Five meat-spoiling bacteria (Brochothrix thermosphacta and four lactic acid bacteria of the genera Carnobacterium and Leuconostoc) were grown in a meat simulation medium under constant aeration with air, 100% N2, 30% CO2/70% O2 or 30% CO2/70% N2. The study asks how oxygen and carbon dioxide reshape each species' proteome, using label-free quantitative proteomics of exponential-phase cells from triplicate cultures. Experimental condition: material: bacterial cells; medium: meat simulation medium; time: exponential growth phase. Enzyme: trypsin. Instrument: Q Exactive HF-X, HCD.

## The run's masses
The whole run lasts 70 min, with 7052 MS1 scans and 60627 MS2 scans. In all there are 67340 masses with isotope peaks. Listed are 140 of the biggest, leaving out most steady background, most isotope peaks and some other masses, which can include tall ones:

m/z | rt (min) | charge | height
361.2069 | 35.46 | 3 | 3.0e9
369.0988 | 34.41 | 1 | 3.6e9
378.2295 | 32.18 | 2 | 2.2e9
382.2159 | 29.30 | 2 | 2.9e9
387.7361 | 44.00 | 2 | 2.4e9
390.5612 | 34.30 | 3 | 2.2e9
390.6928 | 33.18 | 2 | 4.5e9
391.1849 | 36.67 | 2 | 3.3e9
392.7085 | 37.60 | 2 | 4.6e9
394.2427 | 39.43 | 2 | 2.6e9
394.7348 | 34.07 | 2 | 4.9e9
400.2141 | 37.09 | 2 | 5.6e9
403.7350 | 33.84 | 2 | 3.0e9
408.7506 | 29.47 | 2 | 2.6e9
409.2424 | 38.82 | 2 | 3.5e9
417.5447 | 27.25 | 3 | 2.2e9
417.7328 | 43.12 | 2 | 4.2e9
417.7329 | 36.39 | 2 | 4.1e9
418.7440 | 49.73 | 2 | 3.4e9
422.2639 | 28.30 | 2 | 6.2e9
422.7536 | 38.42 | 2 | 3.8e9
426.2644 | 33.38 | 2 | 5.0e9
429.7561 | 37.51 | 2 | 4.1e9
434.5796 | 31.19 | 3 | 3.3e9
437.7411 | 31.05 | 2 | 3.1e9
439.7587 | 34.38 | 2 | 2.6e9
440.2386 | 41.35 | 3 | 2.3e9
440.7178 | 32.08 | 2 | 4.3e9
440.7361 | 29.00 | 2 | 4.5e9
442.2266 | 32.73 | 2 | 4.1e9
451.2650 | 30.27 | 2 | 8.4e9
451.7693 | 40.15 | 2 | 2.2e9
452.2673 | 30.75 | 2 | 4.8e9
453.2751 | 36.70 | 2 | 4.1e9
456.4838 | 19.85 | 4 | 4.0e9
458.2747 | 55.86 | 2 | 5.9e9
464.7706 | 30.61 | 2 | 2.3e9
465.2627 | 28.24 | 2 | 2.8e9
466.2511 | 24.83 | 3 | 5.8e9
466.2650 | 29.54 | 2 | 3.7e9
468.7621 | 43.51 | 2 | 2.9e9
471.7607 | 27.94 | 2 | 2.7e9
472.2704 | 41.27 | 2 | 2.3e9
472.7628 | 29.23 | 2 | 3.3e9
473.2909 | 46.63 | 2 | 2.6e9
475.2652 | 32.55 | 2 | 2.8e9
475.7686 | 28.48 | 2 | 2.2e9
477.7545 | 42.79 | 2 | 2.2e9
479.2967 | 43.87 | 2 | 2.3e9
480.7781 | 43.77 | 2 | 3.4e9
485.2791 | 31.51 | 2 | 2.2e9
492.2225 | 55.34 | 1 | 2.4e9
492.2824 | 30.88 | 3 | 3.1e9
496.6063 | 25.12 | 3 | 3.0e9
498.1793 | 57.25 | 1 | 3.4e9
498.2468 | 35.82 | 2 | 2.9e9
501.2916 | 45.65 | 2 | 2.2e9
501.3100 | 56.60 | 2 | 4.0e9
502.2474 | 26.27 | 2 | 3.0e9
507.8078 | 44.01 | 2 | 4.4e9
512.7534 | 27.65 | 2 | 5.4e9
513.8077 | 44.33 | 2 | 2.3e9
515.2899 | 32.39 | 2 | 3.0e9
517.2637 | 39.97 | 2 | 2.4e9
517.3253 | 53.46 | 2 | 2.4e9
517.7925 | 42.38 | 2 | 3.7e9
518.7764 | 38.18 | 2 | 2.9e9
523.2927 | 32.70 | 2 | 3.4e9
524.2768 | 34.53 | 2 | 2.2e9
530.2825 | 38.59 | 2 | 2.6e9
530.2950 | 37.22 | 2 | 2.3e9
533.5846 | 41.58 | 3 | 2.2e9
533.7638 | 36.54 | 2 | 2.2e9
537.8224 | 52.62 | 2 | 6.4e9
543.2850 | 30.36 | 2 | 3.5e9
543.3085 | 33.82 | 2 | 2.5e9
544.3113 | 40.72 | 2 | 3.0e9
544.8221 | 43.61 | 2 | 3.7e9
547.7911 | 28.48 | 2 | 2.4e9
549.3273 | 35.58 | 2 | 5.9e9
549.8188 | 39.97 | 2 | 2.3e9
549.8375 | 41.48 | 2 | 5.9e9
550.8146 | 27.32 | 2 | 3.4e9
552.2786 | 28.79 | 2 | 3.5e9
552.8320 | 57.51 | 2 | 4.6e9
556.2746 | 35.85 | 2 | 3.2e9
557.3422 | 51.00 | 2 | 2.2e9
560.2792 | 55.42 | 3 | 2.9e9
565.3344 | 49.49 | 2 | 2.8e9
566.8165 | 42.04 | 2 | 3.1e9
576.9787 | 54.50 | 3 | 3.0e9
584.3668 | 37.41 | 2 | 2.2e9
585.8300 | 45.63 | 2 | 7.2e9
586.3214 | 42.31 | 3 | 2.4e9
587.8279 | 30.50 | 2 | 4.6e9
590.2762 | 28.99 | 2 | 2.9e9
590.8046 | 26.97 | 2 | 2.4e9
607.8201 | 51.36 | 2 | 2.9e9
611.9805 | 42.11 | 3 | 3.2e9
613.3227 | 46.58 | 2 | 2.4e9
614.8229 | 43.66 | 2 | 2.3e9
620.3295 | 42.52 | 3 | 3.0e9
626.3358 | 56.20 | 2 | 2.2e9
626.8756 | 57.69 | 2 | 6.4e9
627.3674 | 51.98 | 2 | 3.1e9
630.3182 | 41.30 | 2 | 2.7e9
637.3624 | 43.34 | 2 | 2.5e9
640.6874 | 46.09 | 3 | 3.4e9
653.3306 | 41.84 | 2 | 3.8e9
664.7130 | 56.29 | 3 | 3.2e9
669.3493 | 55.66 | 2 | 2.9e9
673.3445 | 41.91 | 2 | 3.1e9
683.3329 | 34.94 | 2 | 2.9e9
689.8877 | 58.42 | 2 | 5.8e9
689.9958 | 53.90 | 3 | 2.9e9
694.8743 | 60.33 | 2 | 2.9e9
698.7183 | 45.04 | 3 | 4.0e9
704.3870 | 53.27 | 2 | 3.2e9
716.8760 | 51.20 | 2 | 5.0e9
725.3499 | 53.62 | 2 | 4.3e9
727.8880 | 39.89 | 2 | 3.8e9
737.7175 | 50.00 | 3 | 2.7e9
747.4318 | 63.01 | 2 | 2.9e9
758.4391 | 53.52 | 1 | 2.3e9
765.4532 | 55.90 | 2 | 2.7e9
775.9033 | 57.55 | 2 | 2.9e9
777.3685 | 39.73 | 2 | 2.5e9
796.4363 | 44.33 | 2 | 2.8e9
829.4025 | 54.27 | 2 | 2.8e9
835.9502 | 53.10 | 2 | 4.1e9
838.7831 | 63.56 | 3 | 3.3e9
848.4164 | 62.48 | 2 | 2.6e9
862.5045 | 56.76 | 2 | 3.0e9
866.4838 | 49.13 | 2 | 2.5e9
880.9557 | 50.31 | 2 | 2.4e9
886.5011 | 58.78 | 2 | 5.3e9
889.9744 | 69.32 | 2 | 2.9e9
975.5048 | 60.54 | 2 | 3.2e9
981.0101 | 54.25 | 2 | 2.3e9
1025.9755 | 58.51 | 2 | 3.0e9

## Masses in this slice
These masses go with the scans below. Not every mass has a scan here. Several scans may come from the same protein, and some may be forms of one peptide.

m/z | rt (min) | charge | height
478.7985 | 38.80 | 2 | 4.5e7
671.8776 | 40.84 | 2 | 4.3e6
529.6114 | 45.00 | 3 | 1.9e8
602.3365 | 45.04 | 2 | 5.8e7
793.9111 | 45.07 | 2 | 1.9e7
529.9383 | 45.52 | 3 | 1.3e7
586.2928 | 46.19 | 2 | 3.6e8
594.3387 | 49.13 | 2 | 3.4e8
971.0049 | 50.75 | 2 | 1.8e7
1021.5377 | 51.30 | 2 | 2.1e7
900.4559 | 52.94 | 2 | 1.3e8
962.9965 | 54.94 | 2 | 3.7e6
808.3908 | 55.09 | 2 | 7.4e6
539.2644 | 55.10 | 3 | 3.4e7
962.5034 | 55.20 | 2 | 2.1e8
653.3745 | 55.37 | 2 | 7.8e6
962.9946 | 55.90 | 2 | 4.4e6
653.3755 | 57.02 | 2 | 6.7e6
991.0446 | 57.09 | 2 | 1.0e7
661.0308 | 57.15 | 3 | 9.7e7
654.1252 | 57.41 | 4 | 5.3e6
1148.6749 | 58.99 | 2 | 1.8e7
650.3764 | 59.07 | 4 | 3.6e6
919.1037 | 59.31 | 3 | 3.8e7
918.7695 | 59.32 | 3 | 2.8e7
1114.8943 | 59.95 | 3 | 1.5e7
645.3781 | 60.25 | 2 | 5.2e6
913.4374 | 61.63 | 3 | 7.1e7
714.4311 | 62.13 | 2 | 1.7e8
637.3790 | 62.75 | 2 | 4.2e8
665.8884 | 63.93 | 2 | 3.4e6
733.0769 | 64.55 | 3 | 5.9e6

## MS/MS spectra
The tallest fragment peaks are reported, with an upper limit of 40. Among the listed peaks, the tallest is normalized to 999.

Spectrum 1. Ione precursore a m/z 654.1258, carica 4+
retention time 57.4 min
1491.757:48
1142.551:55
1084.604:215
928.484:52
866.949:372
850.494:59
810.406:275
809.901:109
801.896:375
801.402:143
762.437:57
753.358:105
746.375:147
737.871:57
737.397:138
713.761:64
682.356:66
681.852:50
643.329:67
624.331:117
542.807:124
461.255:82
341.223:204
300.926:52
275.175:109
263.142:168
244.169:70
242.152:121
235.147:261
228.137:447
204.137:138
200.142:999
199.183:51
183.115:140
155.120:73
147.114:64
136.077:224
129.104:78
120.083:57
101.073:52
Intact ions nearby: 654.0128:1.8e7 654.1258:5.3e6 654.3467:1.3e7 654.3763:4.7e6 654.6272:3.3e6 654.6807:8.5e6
Candidate sequences: not identified

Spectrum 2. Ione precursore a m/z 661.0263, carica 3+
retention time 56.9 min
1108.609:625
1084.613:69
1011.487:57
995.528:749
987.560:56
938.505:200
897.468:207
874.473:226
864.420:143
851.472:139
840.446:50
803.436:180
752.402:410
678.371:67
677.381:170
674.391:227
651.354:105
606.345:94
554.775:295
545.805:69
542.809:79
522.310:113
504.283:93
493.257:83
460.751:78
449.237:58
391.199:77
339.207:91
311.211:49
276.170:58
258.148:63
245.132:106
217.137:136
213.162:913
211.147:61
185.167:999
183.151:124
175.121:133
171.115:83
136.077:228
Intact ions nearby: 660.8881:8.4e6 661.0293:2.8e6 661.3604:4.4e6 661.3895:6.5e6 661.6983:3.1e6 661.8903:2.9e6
Candidate sequences:
1) NHAGLIAYGPLAEGLLTDR	highly likely, 90%
Source protein: Aldo/keto reductase (KII88_07465, A0AB35G0I0)
What each peak is:
- 136.08: immonium Y
- 175.12: y1
- 339.21: GPLA internal
- 391.20: y3
- 449.24: b9++
- 493.26: b5
- 504.28: y4
- 542.81: y10++
- 606.35: b6
- 674.39: y6
- 677.38: b7
- 803.44: y7
- 840.45: b8
- 874.47: y8
- 897.47: b9
- 987.56: y9
- 1084.61: y10
Likely interfering peptide: LVIGSVTEFVTR/2 at m/z 660.89, with b2 213.16, y2 276.17, y4 522.31, y5 651.35, y6 752.40, y7 851.47, y8 938.51, y9 995.53, y10 1108.61

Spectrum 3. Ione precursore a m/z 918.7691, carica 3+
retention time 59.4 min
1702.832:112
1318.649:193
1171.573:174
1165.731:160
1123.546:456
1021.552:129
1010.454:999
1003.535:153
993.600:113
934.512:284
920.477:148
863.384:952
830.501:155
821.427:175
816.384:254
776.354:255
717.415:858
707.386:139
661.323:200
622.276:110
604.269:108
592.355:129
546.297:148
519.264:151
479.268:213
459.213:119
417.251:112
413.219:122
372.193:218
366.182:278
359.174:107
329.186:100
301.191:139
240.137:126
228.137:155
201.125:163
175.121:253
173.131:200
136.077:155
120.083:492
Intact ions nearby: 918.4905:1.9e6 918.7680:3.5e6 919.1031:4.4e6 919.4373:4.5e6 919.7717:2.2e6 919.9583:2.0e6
Candidate sequences:
1) IDHLLDNLSFSDNM(ox)LFSDDELER	almost certain, 99%
Source protein: Aldo/keto reductase (KII88_07465, A0AB35G0I0)
What each peak is:
- 120.08: immonium F
- 175.12: y1
- 201.13: a2
- 228.14: NL internal
- 240.14: b4++
- 366.18: b3
- 417.25: y3
- 479.27: b4
- 546.30: y4
- 592.36: b5
- 661.32: y5
- 707.39: b6
- 776.35: y6
- 816.38: b14++
- 821.43: b7
- 863.38: y7
- 934.51: b8
- 1003.54: b9-H2O
- 1010.45: y8
- 1021.55: b9
- 1123.55: y9

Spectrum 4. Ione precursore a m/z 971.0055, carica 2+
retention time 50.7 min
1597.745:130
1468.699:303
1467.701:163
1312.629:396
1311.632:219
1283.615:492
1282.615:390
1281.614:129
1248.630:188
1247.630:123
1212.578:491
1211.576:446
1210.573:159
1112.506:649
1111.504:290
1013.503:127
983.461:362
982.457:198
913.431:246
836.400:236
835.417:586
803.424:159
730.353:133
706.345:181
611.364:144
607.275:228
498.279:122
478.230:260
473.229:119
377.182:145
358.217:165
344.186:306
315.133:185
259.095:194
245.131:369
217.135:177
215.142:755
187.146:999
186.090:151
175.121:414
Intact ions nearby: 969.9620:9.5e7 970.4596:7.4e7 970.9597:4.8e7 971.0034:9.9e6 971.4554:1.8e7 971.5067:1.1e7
Candidate sequences:
1) LGTPFIGNQVSYNM(ox)LNR selected as M+1	about even, 40%
2) something else	about even, 60%
Source protein: Aldo/keto reductase (KII88_07465, A0AB35G0I0), if the peptide is right
What each peak is:
- 175.12: y1
- 498.28: b5-H2O
- 611.36: b6-H2O
- 913.43: y7
- 1311.63: y11
- 1312.63: y11 13C

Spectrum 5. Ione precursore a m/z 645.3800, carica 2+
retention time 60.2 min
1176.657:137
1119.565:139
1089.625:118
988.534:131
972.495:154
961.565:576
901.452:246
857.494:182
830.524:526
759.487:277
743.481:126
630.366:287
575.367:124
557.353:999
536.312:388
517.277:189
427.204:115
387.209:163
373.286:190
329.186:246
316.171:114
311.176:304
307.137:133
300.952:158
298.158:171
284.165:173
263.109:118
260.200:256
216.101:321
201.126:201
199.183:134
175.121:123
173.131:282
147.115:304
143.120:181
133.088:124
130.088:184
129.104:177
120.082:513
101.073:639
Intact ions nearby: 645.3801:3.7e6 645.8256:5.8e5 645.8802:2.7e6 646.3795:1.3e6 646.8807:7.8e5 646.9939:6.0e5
Candidate sequences:
1) LSQMALAW(ox)LLK	highly likely, 90%
Source protein: Aldo/keto reductase (KII88_07465, A0AB35G0I0)
What each peak is:
- 101.07: immonium Q
- 129.10: y1-H2O
- 130.09: y1-NH3
- 147.12: y1
- 173.13: a2
- 201.13: b2
- 260.20: y2
- 311.18: b3-H2O
- 316.17: MAL internal
- 329.19: b3
- 373.29: y3
- 387.21: LAW(ox) internal
- 557.35: y4-H2O
- 575.37: y4
- 759.49: y6
- 830.52: y7
- 961.57: y8
- 1089.63: y9
- 1176.66: y10

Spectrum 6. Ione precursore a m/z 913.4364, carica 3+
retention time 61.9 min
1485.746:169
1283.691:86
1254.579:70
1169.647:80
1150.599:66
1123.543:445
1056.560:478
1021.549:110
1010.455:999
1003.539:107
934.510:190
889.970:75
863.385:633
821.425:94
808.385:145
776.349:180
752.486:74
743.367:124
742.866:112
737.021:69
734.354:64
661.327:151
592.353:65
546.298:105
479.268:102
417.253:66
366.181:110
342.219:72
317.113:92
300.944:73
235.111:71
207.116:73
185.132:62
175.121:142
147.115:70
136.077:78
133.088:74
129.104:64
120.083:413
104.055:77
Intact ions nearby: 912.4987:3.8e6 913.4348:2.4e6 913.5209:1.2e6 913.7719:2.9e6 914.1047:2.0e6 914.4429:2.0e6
Relative to scan 3, the neutral mass is about 16.00 Da lighter. Recurring here: scan 3's y1, y3, y4, y5, y6, y7, y8 and y9. Moved by the same mass, divided by the ion's charge: that scan's b14++ to 808.39.
Candidate sequences:
1) IDHLLDNLSFSDNMLFSDDELER	almost certain, 99%
Source protein: Aldo/keto reductase (KII88_07465, A0AB35G0I0)
What each peak is:
- 104.06: immonium M
- 120.08: immonium F
- 175.12: y1
- 207.12: SF-CO internal
- 235.11: SF internal
- 317.11: SDN internal
- 366.18: b3
- 417.25: y3
- 479.27: b4
- 546.30: y4
- 592.35: b5
- 661.33: y5
- 734.35: b13-NH3++
- 742.87: b13++
- 743.37: b13++ 13C
- 776.35: y6
- 808.39: b14++
- 821.43: b7
- 863.39: y7
- 934.51: b8
- 1003.54: b9-H2O
- 1010.46: y8
- 1021.55: b9
- 1123.54: y9
- 1150.60: b10-H2O
- 1254.58: y10

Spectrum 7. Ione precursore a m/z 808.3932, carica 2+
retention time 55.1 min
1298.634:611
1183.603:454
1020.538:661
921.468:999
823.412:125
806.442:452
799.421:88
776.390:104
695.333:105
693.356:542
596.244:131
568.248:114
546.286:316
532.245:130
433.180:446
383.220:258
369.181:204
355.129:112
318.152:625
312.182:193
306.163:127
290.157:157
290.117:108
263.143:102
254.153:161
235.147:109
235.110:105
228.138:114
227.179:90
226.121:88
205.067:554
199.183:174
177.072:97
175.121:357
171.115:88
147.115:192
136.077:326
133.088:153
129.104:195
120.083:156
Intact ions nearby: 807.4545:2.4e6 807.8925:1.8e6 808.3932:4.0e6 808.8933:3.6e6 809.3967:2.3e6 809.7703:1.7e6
Candidate sequences:
1) M(ox)GLDYVDIFYAHR	almost certain, 99%
Source protein: Aldo/keto reductase (KII88_07465, A0AB35G0I0)
What each peak is:
- 120.08: immonium F
- 136.08: immonium Y
- 171.12: GL internal
- 175.12: y1
- 177.07: a2
- 205.07: b2
- 235.11: YA internal
- 235.15: YV-CO internal
- 254.15: b3-CH4SO
- 263.14: YV internal
- 290.16: a3
- 312.18: y2
- 318.15: b3
- 369.18: b4-CH4SO
- 383.22: y3
- 433.18: b4
- 532.25: b5-CH4SO
- 546.29: y4
- 568.25: a5
- 596.24: b5
- 693.36: y5
- 776.39: prec-CH4SO++
- 806.44: y6
- 921.47: y7
- 1020.54: y8
- 1183.60: y9
- 1298.63: y10

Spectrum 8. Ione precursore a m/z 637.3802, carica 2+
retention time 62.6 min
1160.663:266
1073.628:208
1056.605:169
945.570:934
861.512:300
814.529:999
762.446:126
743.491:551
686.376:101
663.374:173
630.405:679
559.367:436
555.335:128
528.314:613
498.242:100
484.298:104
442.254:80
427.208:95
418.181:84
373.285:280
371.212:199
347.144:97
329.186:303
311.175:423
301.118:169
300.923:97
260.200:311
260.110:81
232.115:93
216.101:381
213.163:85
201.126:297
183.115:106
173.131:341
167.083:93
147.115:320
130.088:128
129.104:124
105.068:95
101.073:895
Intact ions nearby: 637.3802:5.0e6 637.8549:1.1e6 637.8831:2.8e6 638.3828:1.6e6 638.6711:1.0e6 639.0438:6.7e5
Compared with scan 5, the neutral mass is about 16.00 Da lighter. The peaks in common include that scan's b2, b3, y1, y2 and y3. Shifted by that mass: scan 5's y4 to 559.37, y6 to 743.49, y7 to 814.53, y8 to 945.57, y9 to 1073.63.
Candidate sequences:
1) LSQMALAWLLK	almost certain, 99%
Source protein: Aldo/keto reductase (KII88_07465, A0AB35G0I0)
What each peak is:
- 101.07: immonium Q
- 129.10: y1-H2O
- 130.09: y1-NH3
- 147.12: y1
- 173.13: a2
- 183.12: b2-H2O
- 201.13: b2
- 216.10: SQ internal
- 232.12: QM-CO internal
- 260.11: QM internal
- 260.20: y2
- 311.18: b3-H2O
- 329.19: b3
- 347.14: SQM internal
- 371.21: LAW internal
- 373.29: y3
- 418.18: SQMA internal
- 484.30: LAWL internal
- 559.37: y4
- 630.41: y5
- 743.49: y6
- 814.53: y7
- 945.57: y8
- 1056.61: y9-NH3
- 1073.63: y9
- 1160.66: y10

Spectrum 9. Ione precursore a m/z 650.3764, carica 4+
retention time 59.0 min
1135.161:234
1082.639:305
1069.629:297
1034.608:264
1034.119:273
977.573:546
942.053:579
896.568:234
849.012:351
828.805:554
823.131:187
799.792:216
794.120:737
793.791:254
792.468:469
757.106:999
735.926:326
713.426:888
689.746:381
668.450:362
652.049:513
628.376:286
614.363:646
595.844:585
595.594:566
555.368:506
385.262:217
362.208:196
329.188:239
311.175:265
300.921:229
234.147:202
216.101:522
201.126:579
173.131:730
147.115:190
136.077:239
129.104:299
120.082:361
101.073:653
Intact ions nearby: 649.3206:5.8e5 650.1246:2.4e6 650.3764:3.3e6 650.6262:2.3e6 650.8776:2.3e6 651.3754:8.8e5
Candidate sequences:
1) LSQMALAWLLKDDRVPSVVIGASK selected as M+1	almost certain, 99%
Source protein: Aldo/keto reductase (KII88_07465, A0AB35G0I0)
What each peak is:
- 101.07: immonium Q
- 129.10: y1-H2O
- 147.12: y1
- 173.13: a2
- 201.13: b2
- 216.10: SQ internal
- 234.15: y2
- 311.18: b3-H2O
- 329.19: b3
- 362.21: y4
- 614.36: y12++
- 628.38: b11++
- 652.05: y18+++
- 689.75: y19+++
- 713.43: y20+++
- 735.93: y14++
- 757.11: y21+++
- 792.47: y15++
- 799.79: y22+++
- 828.81: y23+++
- 849.01: y16++
- 942.05: y17++
- 977.57: y18++
- 1034.12: y19++
- 1069.63: y20++
- 1135.16: y21++

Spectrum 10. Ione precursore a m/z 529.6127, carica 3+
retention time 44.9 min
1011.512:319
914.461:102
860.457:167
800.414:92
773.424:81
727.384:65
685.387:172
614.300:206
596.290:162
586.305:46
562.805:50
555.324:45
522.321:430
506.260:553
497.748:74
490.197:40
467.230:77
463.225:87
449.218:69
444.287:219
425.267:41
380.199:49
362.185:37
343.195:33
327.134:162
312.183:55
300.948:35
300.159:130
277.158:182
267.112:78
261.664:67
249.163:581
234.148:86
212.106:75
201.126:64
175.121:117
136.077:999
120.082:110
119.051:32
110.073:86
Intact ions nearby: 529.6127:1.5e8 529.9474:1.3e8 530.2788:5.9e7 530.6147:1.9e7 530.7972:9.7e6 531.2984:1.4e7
Candidate sequences:
1) YLADIPNDYPIHR	almost certain, 99%
Source protein: Aldo/keto reductase (KII88_07465, A0AB35G0I0)
What each peak is:
- 110.07: immonium H
- 136.08: immonium Y
- 175.12: y1
- 212.11: PN internal
- 249.16: a2
- 261.66: y4++
- 277.16: b2
- 300.16: LAD internal
- 312.18: y2
- 327.13: PND internal
- 343.20: y5++
- 425.27: y3
- 449.22: y7-NH3++
- 463.23: b4
- 490.20: PNDY internal
- 497.75: y8-NH3++
- 506.26: y8++
- 522.32: y4
- 562.81: y9++
- 685.39: y5
- 800.41: y6
- 914.46: y7
- 1011.51: y8

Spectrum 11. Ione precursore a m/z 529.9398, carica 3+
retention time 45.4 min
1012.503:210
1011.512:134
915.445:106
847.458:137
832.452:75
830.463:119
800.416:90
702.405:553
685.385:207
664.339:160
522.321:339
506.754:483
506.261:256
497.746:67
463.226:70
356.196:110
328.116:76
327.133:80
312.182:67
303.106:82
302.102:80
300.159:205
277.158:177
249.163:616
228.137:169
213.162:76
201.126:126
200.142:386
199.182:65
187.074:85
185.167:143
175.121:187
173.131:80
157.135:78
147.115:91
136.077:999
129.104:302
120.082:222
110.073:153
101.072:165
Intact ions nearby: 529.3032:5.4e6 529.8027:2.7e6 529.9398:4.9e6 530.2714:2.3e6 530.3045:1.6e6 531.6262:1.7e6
Relative to scan 10, the neutral mass is about 0.98 Da heavier. Shared peaks include that scan's b2, b4, y1, y2, y4, y5 and y6. Moved by the same mass, divided by the ion's charge: that scan's y7 to 915.45, y8 to 1012.50, y8++ to 506.75.
Candidate sequences:
1) YLADIPN(deam)DYPIHR	almost certain, 98%
Source protein: Aldo/keto reductase (KII88_07465, A0AB35G0I0)
What each peak is:
- 110.07: immonium H
- 136.08: immonium Y
- 175.12: y1
- 187.07: AD internal
- 249.16: a2
- 277.16: b2
- 300.16: LAD internal
- 312.18: y2
- 328.12: PN(deam)D internal
- 463.23: b4
- 497.75: y8-H2O++
- 506.75: y8++
- 522.32: y4
- 685.39: y5
- 800.42: y6
- 915.45: y7
- 1012.50: y8

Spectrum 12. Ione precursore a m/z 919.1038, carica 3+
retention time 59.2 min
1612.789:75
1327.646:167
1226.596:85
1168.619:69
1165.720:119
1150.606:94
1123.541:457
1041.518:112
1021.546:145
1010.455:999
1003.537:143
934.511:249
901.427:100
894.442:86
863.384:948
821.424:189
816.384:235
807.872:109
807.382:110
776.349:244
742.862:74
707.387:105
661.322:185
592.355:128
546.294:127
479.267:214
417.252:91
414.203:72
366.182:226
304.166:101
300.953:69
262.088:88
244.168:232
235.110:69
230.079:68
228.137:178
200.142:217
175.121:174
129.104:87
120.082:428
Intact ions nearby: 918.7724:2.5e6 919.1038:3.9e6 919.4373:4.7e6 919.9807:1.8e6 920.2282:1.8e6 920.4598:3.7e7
Candidate sequences:
1) IDHLLDNLSFSDNM(ox)LFSDDELER selected as M+1	almost certain, 99%
Source protein: Aldo/keto reductase (KII88_07465, A0AB35G0I0)
What each peak is:
- 120.08: immonium F
- 175.12: y1
- 200.14: NL-CO internal
- 228.14: NL internal
- 230.08: DN internal
- 235.11: SF internal
- 262.09: NM(ox) internal
- 304.17: y2
- 366.18: b3
- 417.25: y3
- 479.27: b4
- 546.29: y4
- 592.36: b5
- 661.32: y5
- 707.39: b6
- 742.86: b13++
- 776.35: y6
- 807.38: b14-H2O++
- 807.87: b14-NH3++
- 816.38: b14++
- 821.42: b7
- 863.38: y7
- 934.51: b8
- 1003.54: b9-H2O
- 1010.46: y8
- 1021.55: b9
- 1123.54: y9
- 1150.61: b10-H2O
- 1168.62: b10

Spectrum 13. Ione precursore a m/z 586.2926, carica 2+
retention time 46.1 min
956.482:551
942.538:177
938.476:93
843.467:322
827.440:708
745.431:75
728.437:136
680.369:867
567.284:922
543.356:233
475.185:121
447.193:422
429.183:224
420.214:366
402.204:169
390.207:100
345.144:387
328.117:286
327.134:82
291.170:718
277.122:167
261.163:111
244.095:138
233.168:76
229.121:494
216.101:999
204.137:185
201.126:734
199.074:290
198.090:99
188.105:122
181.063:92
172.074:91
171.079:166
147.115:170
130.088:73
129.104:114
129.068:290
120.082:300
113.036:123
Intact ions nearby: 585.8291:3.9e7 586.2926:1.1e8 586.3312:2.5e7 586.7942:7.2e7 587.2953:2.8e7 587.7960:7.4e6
Candidate sequences:
1) TNEFLFESGK	almost certain, 99%
Source protein: Aldo/keto reductase (KII88_07465, A0AB35G0I0)
What each peak is:
- 120.08: immonium F
- 129.10: y1-H2O
- 130.09: y1-NH3
- 147.12: y1
- 188.11: a2
- 198.09: b2-H2O
- 199.07: b2-NH3
- 204.14: y2
- 216.10: b2
- 233.17: FL-CO internal
- 244.10: NE internal
- 261.16: FL internal
- 277.12: EF internal
- 291.17: y3
- 327.13: b3-H2O
- 328.12: b3-NH3
- 345.14: b3
- 390.21: EFL internal
- 402.20: y4-H2O
- 420.21: y4
- 475.19: b4-NH3
- 567.28: y5
- 680.37: y6
- 827.44: y7
- 938.48: y8-H2O
- 956.48: y8
Likely interfering peptide: DLVDNAPSIVK/2 at m/z 585.83, with b2 229.12, y5 543.36, y7 728.44, y8 843.47, y9 942.54

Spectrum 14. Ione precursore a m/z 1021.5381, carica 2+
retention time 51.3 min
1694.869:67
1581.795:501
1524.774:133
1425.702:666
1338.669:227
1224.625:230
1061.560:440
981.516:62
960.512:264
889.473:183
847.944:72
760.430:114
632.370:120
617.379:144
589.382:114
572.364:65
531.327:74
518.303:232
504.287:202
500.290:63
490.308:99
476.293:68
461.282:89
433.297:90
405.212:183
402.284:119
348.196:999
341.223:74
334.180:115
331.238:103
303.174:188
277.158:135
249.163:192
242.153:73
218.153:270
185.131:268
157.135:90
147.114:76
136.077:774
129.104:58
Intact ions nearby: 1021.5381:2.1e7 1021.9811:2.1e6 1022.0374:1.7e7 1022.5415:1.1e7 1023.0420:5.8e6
Candidate sequences:
1) ALYIGVSNYTAEQTEAIAK	almost certain, 99%
Source protein: Aldo/keto reductase (KII88_07465, A0AB35G0I0)
What each peak is:
- 129.10: y1-H2O
- 136.08: immonium Y
- 147.11: y1
- 157.14: a2
- 185.13: b2
- 218.15: y2
- 249.16: LY-CO internal
- 277.16: LY internal
- 331.24: y3
- 334.18: YIG internal
- 348.20: b3
- 461.28: b4
- 490.31: a5
- 500.29: b5-H2O
- 518.30: b5
- 589.38: a6
- 617.38: b6
- 632.37: y6
- 760.43: y7
- 847.94: y16++
- 889.47: y8
- 960.51: y9
- 981.52: b9
- 1061.56: y10
- 1224.63: y11
- 1338.67: y12
- 1425.70: y13
- 1524.77: y14
- 1581.80: y15
- 1694.87: y16

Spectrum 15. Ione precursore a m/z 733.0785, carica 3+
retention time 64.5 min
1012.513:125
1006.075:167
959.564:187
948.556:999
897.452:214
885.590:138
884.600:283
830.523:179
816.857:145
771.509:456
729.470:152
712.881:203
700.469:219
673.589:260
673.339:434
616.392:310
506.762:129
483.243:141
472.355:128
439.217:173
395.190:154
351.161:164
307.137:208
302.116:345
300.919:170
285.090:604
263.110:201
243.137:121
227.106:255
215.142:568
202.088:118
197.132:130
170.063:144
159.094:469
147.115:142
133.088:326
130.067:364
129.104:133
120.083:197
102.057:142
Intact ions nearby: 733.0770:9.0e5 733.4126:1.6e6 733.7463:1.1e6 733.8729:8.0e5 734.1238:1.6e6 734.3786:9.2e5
Candidate sequences:
1) WDPNTRLEETALALDLLVK	highly likely, 90%
Source protein: Aldo/keto reductase (KII88_07465, A0AB35G0I0)
What each peak is:
- 102.06: immonium E
- 129.10: y1-H2O
- 147.12: y1
- 159.09: immonium W
- 302.12: b2
- 472.36: y4
- 700.47: y6
- 771.51: y7
- 884.60: y8
- 948.56: y17++
- 1006.08: y18++

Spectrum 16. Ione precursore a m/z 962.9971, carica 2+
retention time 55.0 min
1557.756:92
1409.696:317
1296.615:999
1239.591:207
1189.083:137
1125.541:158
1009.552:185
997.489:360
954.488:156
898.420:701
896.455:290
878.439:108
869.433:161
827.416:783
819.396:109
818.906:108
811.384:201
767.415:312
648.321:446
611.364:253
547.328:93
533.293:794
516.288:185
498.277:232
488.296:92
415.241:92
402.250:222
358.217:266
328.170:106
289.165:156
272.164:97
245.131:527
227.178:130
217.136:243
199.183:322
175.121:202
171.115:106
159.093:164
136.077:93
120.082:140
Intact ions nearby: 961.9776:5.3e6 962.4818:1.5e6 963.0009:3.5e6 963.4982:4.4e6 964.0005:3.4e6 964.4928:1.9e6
Candidate sequences:
1) LGTPFIGNQVSYN(deam)MLNR	almost certain, 99%
Source protein: Aldo/keto reductase (KII88_07465, A0AB35G0I0)
What each peak is:
- 120.08: immonium F
- 136.08: immonium Y
- 171.12: b2
- 175.12: y1
- 217.14: PF-CO internal
- 245.13: PF internal
- 272.16: b3
- 289.17: y2
- 358.22: PFI internal
- 402.25: y3
- 415.24: PFIG internal
- 488.30: a5
- 498.28: b5-H2O
- 516.29: b5
- 533.29: y4
- 611.36: b6-H2O
- 648.32: y5
- 811.38: y6
- 818.91: y14-NH3++
- 827.42: y14++
- 869.43: y15-NH3++
- 898.42: y7
- 954.49: prec-NH3++
- 997.49: y8
- 1009.55: b10-H2O
- 1125.54: y9
- 1239.59: y10
- 1296.62: y11
- 1409.70: y12

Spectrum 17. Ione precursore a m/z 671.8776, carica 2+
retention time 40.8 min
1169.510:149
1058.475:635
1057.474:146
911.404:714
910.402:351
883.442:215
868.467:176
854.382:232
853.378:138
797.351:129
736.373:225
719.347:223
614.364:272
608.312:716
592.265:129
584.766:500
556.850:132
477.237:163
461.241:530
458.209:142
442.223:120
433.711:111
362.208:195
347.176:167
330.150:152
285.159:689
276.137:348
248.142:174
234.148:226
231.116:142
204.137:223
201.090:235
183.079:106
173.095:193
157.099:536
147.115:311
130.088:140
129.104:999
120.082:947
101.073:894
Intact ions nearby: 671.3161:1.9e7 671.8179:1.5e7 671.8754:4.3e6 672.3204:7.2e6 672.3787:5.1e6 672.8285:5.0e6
Candidate sequences:
1) DDRVPSVVIGASK	highly likely, 90%
Source protein: Aldo/keto reductase (KII88_07465, A0AB35G0I0)
What each peak is:
- 129.10: y1-H2O
- 130.09: y1-NH3
- 147.12: y1
- 234.15: y2
- 362.21: y4
- 556.85: y11++
- 614.36: y12++
- 868.47: b8

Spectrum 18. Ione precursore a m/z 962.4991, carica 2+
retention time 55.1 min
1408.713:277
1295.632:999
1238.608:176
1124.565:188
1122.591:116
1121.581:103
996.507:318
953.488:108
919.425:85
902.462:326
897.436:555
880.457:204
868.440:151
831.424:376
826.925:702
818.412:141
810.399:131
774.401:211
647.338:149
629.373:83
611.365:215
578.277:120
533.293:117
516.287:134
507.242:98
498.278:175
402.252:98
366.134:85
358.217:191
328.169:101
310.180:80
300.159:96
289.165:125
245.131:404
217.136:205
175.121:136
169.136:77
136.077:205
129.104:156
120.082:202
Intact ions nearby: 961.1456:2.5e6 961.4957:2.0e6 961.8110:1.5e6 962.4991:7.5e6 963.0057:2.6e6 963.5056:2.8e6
Against scan 16, this peptide measures about 1.00 Da lighter. The peaks in common include scan 16's b5, y1, y2, y3 and y4. Moved by the same mass: that scan's y5 to 647.34, y6 to 810.40, y7 to 897.44, y8 to 996.51, y9 to 1124.57.
Candidate sequences:
1) LGTPFIGNQVSYNMLNR	almost certain, 99%
Source protein: Aldo/keto reductase (KII88_07465, A0AB35G0I0)
What each peak is:
- 120.08: immonium F
- 136.08: immonium Y
- 175.12: y1
- 217.14: PF-CO internal
- 245.13: PF internal
- 289.17: y2
- 358.22: PFI internal
- 402.25: y3
- 498.28: b5-H2O
- 516.29: b5
- 533.29: y4
- 611.37: b6-H2O
- 629.37: b6
- 647.34: y5
- 810.40: y6
- 818.41: y14-NH3++
- 826.93: y14++
- 868.44: y15-H2O++
- 897.44: y7
- 996.51: y8
- 1124.57: y9
- 1238.61: y10
- 1295.63: y11
- 1408.71: y12

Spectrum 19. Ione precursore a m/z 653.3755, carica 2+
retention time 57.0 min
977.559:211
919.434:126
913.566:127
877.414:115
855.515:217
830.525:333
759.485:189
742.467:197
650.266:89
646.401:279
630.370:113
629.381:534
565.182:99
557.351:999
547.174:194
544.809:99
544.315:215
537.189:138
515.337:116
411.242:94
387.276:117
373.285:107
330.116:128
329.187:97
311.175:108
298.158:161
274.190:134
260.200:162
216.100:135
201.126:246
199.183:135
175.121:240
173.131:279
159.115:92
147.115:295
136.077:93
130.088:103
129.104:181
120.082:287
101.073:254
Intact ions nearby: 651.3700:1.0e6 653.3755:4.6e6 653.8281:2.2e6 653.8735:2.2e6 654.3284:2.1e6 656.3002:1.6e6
Relative to scan 5, the neutral mass is about 15.99 Da heavier. The peaks in common include that scan's b2, b3, y1, y2, y3, y6 and y7. Shifted by that mass: that scan's y8 to 977.56.
Candidate sequences:
1) LSQM(ox)ALAW(ox)LLK	more likely than not, 75%
2) something else	less likely, 25%
Source protein: Aldo/keto reductase (KII88_07465, A0AB35G0I0), if the peptide is right
What each peak is:
- 101.07: immonium Q
- 129.10: y1-H2O
- 130.09: y1-NH3
- 147.12: y1
- 173.13: a2
- 201.13: b2
- 260.20: y2
- 311.18: b3-H2O
- 329.19: b3
- 373.29: y3
- 557.35: y4-H2O
- 646.40: y5
- 759.49: y6
- 830.53: y7
- 913.57: y8-CH4SO
- 977.56: y8

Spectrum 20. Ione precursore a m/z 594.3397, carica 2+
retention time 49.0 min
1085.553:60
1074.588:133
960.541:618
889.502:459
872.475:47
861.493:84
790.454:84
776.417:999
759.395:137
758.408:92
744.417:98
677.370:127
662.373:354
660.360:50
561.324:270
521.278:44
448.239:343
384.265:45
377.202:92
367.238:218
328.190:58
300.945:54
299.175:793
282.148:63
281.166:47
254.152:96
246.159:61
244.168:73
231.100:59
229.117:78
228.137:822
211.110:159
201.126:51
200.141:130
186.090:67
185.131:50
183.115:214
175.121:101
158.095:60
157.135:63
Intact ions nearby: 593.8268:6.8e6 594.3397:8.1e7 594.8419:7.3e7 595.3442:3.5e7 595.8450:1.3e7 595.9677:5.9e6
Candidate sequences:
1) LNALNTIAMAR	almost certain, 99%
Source protein: Aldo/keto reductase (KII88_07465, A0AB35G0I0)
What each peak is:
- 157.14: AL-CO internal
- 158.10: y1-NH3
- 175.12: y1
- 185.13: AL internal
- 186.09: NA internal
- 200.14: a2
- 211.11: b2-NH3
- 228.14: b2
- 246.16: y2
- 281.17: y5++
- 282.15: b3-NH3
- 299.18: b3
- 377.20: y3
- 448.24: y4
- 561.32: y5
- 662.37: y6
- 758.41: y7-H2O
- 759.40: y7-NH3
- 776.42: y7
- 872.48: y8-NH3
- 889.50: y8
- 960.54: y9
- 1074.59: y10
Likely interfering peptide: LDVALGVGGYPK/2 at m/z 594.84, with y2 244.17, b3 328.19, y5 521.28, y7 677.37, y8 790.45, y9 861.49

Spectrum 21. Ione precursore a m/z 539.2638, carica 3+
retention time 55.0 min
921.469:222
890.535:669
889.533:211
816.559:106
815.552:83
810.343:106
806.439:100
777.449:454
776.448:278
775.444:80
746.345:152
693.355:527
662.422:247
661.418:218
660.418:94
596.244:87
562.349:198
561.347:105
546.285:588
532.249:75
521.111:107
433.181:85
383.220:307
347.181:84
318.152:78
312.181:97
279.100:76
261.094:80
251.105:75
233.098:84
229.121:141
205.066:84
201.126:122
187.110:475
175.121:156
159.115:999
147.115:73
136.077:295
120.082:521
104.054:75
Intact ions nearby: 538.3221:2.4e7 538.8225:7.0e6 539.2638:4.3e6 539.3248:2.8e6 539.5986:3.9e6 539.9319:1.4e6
The same neutral mass as scan 7, at another charge and at about the same time. Shared peaks include scan 7's b5, y1, y2, y3, y4, y5, y6 and y7.
Candidate sequences:
1) M(ox)GLDYVDIFYAHR	almost certain, 99%
Source protein: Aldo/keto reductase (KII88_07465, A0AB35G0I0)
What each peak is:
- 104.05: immonium M
- 120.08: immonium F
- 136.08: immonium Y
- 175.12: y1
- 205.07: b2
- 312.18: y2
- 318.15: b3
- 347.18: y5++
- 383.22: y3
- 433.18: b4
- 532.25: b5-CH4SO
- 546.29: y4
- 596.24: b5
- 693.36: y5
- 746.35: b7-CH4SO
- 806.44: y6
- 810.34: b7
- 921.47: y7

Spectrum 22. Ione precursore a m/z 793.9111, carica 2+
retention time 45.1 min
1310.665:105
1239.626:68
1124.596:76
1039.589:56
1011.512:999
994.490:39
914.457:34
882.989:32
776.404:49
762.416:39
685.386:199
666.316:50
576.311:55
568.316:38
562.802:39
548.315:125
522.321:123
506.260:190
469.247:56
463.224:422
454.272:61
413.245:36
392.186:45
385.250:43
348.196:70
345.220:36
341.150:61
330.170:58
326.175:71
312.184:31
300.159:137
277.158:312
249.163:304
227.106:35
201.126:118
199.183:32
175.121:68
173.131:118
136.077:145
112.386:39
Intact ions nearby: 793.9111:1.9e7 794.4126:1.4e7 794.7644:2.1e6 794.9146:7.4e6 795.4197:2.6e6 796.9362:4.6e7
Same neutral mass as scan 10, at another charge and at about the same time. Recurring here: that scan's y1, y2, y4, y5, y7, y8, y8++ and y9++.
Candidate sequences:
1) YLADIPNDYPIHR	almost certain, 99%
Source protein: Aldo/keto reductase (KII88_07465, A0AB35G0I0)
What each peak is:
- 136.08: immonium Y
- 175.12: y1
- 249.16: a2
- 277.16: b2
- 300.16: LAD internal
- 312.18: y2
- 326.18: DIP internal
- 348.20: b3
- 413.25: LADI internal
- 463.22: b4
- 506.26: y8++
- 522.32: y4
- 548.32: a5
- 562.80: y9++
- 576.31: b5
- 685.39: y5
- 914.46: y7
- 994.49: y8-NH3
- 1011.51: y8
- 1124.60: y9
- 1239.63: y10
- 1310.67: y11

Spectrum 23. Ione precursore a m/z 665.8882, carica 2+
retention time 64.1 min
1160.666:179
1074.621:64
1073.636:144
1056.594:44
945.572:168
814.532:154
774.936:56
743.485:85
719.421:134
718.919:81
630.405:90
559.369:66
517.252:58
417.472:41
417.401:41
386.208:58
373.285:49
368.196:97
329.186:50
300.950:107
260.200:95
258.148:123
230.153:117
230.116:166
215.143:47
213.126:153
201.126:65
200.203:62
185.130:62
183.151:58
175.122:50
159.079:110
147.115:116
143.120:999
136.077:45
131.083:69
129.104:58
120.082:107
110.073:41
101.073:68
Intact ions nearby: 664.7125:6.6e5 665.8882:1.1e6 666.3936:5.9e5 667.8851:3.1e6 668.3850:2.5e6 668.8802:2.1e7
Compared with scan 8, the neutral mass is about 57.02 Da heavier. The peaks in common include that scan's y3, y4, y5, y6, y7, y8, y9 and y10. Shifted by that mass: that scan's b2 to 258.15, b3 to 386.21.
Candidate sequences:
1) (cam)-LSQMALAWLLK	highly likely, 85%
2) something else	less likely, 15%
Source protein: Aldo/keto reductase (KII88_07465, A0AB35G0I0)
What each peak is:
- 101.07: immonium Q
- 129.10: y1-H2O
- 143.12: a1
- 147.12: y1
- 185.13: AL internal
- 230.15: a2
- 258.15: b2
- 260.20: y2
- 368.20: b3-H2O
- 373.29: y3
- 386.21: b3
- 517.25: b4
- 559.37: y4
- 630.41: y5
- 743.49: y6
- 814.53: y7
- 945.57: y8
- 1073.64: y9
- 1160.67: y10

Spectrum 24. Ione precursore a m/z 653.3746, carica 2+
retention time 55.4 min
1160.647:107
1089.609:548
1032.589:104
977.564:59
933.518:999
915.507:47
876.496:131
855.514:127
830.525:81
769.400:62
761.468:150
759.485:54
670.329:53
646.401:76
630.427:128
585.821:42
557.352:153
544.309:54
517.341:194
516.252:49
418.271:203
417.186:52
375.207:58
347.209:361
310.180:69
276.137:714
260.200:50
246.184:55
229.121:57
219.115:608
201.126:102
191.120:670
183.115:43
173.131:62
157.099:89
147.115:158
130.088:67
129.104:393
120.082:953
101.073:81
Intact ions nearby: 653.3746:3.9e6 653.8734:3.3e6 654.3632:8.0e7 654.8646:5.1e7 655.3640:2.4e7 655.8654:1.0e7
Candidate sequences:
1) LSQM(ox)ALAW(ox)LLK	about even, 40%
2) something else	about even, 60%
Source protein: Aldo/keto reductase (KII88_07465, A0AB35G0I0), if the peptide is right
What each peak is:
- 101.07: immonium Q
- 129.10: y1-H2O
- 130.09: y1-NH3
- 147.12: y1
- 173.13: a2
- 183.12: b2-H2O
- 201.13: b2
- 260.20: y2
- 557.35: y4-H2O
- 646.40: y5
- 759.49: y6
- 830.53: y7
- 977.56: y8

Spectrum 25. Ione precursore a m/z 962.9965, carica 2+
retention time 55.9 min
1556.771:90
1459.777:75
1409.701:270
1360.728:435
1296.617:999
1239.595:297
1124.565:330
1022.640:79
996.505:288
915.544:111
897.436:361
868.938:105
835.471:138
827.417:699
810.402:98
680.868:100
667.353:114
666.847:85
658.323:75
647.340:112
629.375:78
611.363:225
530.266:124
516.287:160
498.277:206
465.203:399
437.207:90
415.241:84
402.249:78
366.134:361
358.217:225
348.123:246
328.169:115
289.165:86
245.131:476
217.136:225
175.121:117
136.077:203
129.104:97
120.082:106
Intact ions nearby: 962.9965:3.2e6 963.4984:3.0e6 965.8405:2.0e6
Same precursor as scan 16. A modification may sit on another residue here, which would move the fragments between the two sites. Shared peaks include that scan's b5, y1, y2, y3, y10, y11, y12 and y14++.
Candidate sequences:
1) LGTPFIGN(deam)QVSYNMLNR	almost certain, 99%
Source protein: Aldo/keto reductase (KII88_07465, A0AB35G0I0)
What each peak is:
- 120.08: immonium F
- 136.08: immonium Y
- 175.12: y1
- 217.14: PF-CO internal
- 245.13: PF internal
- 289.17: y2
- 358.22: PFI internal
- 402.25: y3
- 415.24: PFIG internal
- 498.28: b5-H2O
- 516.29: b5
- 530.27: PFIGN(deam) internal
- 611.36: b6-H2O
- 629.38: b6
- 647.34: y5
- 658.32: PFIGN(deam)Q internal
- 810.40: y6
- 827.42: y14++
- 868.94: y15-H2O++
- 897.44: y7
- 996.51: y8
- 1124.57: y9
- 1239.60: y10
- 1296.62: y11
- 1409.70: y12
- 1556.77: y13

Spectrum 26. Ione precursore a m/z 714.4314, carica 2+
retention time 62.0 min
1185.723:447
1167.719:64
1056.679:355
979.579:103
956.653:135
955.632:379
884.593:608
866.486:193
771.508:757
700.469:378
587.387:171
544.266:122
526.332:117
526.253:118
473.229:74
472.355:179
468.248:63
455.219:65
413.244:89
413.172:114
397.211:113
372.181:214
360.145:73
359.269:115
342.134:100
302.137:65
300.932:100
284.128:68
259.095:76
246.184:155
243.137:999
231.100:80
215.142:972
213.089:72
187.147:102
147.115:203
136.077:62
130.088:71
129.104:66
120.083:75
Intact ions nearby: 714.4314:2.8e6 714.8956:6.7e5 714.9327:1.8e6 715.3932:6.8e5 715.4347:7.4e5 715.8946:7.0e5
Compared with scan 15, this peptide measures about 769.37 Da lighter. Recurring here: that scan's y1, y4, y6, y7 and y8.
Candidate sequences:
1) LEETALALDLLVK	almost certain, 99%
Source protein: Aldo/keto reductase (KII88_07465, A0AB35G0I0)
What each peak is:
- 129.10: y1-H2O
- 130.09: y1-NH3
- 147.12: y1
- 213.09: ET-H2O internal
- 215.14: a2
- 231.10: ET internal
- 243.14: b2
- 246.18: y2
- 259.10: EE internal
- 284.13: ETA-H2O internal
- 302.14: ETA internal
- 342.13: EET-H2O internal
- 359.27: y3
- 360.15: EET internal
- 372.18: b3
- 413.24: LALD internal
- 455.22: b4-H2O
- 472.36: y4
- 473.23: b4
- 526.25: b5-H2O
- 544.27: b5
- 587.39: y5
- 700.47: y6
- 771.51: y7
- 884.59: y8
- 955.63: y9
- 1056.68: y10
- 1167.72: y11-H2O
- 1185.72: y11

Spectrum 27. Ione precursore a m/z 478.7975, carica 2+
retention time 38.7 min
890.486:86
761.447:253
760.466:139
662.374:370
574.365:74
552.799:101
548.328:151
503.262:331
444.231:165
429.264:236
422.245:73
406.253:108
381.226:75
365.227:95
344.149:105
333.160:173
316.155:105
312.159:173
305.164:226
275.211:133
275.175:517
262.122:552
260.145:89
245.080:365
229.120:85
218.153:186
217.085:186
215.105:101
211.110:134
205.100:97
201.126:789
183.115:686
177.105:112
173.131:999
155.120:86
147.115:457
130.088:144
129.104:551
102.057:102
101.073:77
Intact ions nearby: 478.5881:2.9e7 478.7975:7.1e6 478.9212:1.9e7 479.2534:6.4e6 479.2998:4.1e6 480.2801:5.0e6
Candidate sequences:
1) VPSVVIGASK	highly likely, 90%
Source protein: Aldo/keto reductase (KII88_07465, A0AB35G0I0)
What each peak is:
- 130.09: y1-NH3
- 147.12: y1
- 429.26: y9++
- 574.37: y6
- 760.47: y8

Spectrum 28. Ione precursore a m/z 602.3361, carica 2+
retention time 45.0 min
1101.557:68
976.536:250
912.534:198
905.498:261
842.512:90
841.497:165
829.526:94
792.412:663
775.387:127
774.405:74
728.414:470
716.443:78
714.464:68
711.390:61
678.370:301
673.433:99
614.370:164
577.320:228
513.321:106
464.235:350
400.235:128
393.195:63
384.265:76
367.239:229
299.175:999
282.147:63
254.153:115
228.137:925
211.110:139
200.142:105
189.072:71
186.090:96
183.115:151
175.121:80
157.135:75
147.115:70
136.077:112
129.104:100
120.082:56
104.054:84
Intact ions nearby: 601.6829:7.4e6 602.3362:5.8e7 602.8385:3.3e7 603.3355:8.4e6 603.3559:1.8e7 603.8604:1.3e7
Compared with scan 20, the neutral mass is about 15.99 Da heavier. Recurring here: that scan's b2, b3 and y1. Moved by the same mass: that scan's y3 to 393.20, y4 to 464.24, y5 to 577.32, y6 to 678.37, y7 to 792.41.
Candidate sequences:
1) LNALNTIAM(ox)AR	almost certain, 99%
Source protein: Aldo/keto reductase (KII88_07465, A0AB35G0I0)
What each peak is:
- 104.05: immonium M
- 175.12: y1
- 186.09: NA internal
- 200.14: a2
- 211.11: b2-NH3
- 228.14: b2
- 282.15: b3-NH3
- 299.18: b3
- 393.20: y3
- 400.24: y4-CH4SO
- 464.24: y4
- 513.32: y5-CH4SO
- 577.32: y5
- 614.37: y6-CH4SO
- 678.37: y6
- 728.41: y7-CH4SO
- 774.41: y7-H2O
- 775.39: y7-NH3
- 792.41: y7
- 841.50: y8-CH4SO
- 905.50: y8
- 912.53: y9-CH4SO
- 976.54: y9

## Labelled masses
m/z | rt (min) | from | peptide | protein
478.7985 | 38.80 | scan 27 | VPSVVIGASK | Aldo/keto reductase (A0AB35G0I0)
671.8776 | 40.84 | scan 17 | DDRVPSVVIGASK | Aldo/keto reductase (A0AB35G0I0)
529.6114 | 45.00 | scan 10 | YLADIPNDYPIHR | Aldo/keto reductase (A0AB35G0I0)
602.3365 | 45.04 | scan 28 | LNALNTIAM(ox)AR | Aldo/keto reductase (A0AB35G0I0)
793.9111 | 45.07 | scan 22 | YLADIPNDYPIHR | Aldo/keto reductase (A0AB35G0I0)
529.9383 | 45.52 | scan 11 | YLADIPN(deam)DYPIHR | Aldo/keto reductase (A0AB35G0I0)
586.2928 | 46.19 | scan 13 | TNEFLFESGK | Aldo/keto reductase (A0AB35G0I0)
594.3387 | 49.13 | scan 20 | LNALNTIAMAR | Aldo/keto reductase (A0AB35G0I0)
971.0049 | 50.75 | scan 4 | LGTPFIGNQVSYNM(ox)LNR selected as M+1 (only a guess) | Aldo/keto reductase (A0AB35G0I0), if the peptide is right
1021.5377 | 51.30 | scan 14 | ALYIGVSNYTAEQTEAIAK | Aldo/keto reductase (A0AB35G0I0)
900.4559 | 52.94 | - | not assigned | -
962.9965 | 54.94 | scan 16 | LGTPFIGNQVSYN(deam)MLNR | Aldo/keto reductase (A0AB35G0I0)
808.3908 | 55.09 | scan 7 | M(ox)GLDYVDIFYAHR | Aldo/keto reductase (A0AB35G0I0)
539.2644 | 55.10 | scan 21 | M(ox)GLDYVDIFYAHR | Aldo/keto reductase (A0AB35G0I0)
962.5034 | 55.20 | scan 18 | LGTPFIGNQVSYNMLNR | Aldo/keto reductase (A0AB35G0I0)
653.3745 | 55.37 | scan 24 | LSQM(ox)ALAW(ox)LLK (only a guess) | Aldo/keto reductase (A0AB35G0I0), if the peptide is right
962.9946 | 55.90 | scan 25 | LGTPFIGN(deam)QVSYNMLNR | Aldo/keto reductase (A0AB35G0I0)
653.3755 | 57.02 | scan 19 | LSQM(ox)ALAW(ox)LLK (uncertain) | Aldo/keto reductase (A0AB35G0I0), if the peptide is right
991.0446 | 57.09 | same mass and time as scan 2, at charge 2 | NHAGLIAYGPLAEGLLTDR | Aldo/keto reductase (A0AB35G0I0)
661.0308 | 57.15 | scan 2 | NHAGLIAYGPLAEGLLTDR | Aldo/keto reductase (A0AB35G0I0)
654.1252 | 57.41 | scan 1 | not assigned | -
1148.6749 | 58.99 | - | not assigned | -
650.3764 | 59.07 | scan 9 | LSQMALAWLLKDDRVPSVVIGASK selected as M+1 | Aldo/keto reductase (A0AB35G0I0)
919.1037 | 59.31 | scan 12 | IDHLLDNLSFSDNM(ox)LFSDDELER selected as M+1 | Aldo/keto reductase (A0AB35G0I0)
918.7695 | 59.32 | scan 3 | IDHLLDNLSFSDNM(ox)LFSDDELER | Aldo/keto reductase (A0AB35G0I0)
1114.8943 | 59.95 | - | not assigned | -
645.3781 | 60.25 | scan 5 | LSQMALAW(ox)LLK | Aldo/keto reductase (A0AB35G0I0)
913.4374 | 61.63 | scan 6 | IDHLLDNLSFSDNMLFSDDELER | Aldo/keto reductase (A0AB35G0I0)
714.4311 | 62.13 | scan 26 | LEETALALDLLVK | Aldo/keto reductase (A0AB35G0I0)
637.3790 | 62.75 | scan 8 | LSQMALAWLLK | Aldo/keto reductase (A0AB35G0I0)
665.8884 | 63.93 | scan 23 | (cam)-LSQMALAWLLK | Aldo/keto reductase (A0AB35G0I0)
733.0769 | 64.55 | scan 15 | WDPNTRLEETALALDLLVK | Aldo/keto reductase (A0AB35G0I0)

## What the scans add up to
- Scans 2, 3, 5, 6, 7, 8, 9, 10, 11, 12, 13, 14, 15, 16, 17, 18, 20, 21, 22, 23, 25, 26, 27 and 28: 14 peptides of Aldo/keto reductase (KII88_07465, A0AB35G0I0). These scans cover residues 127-158, 162-180, 185-201, 215-256, 263-273 and 277-323 of its 330 residues. Scans 4, 19 and 24 may belong here too.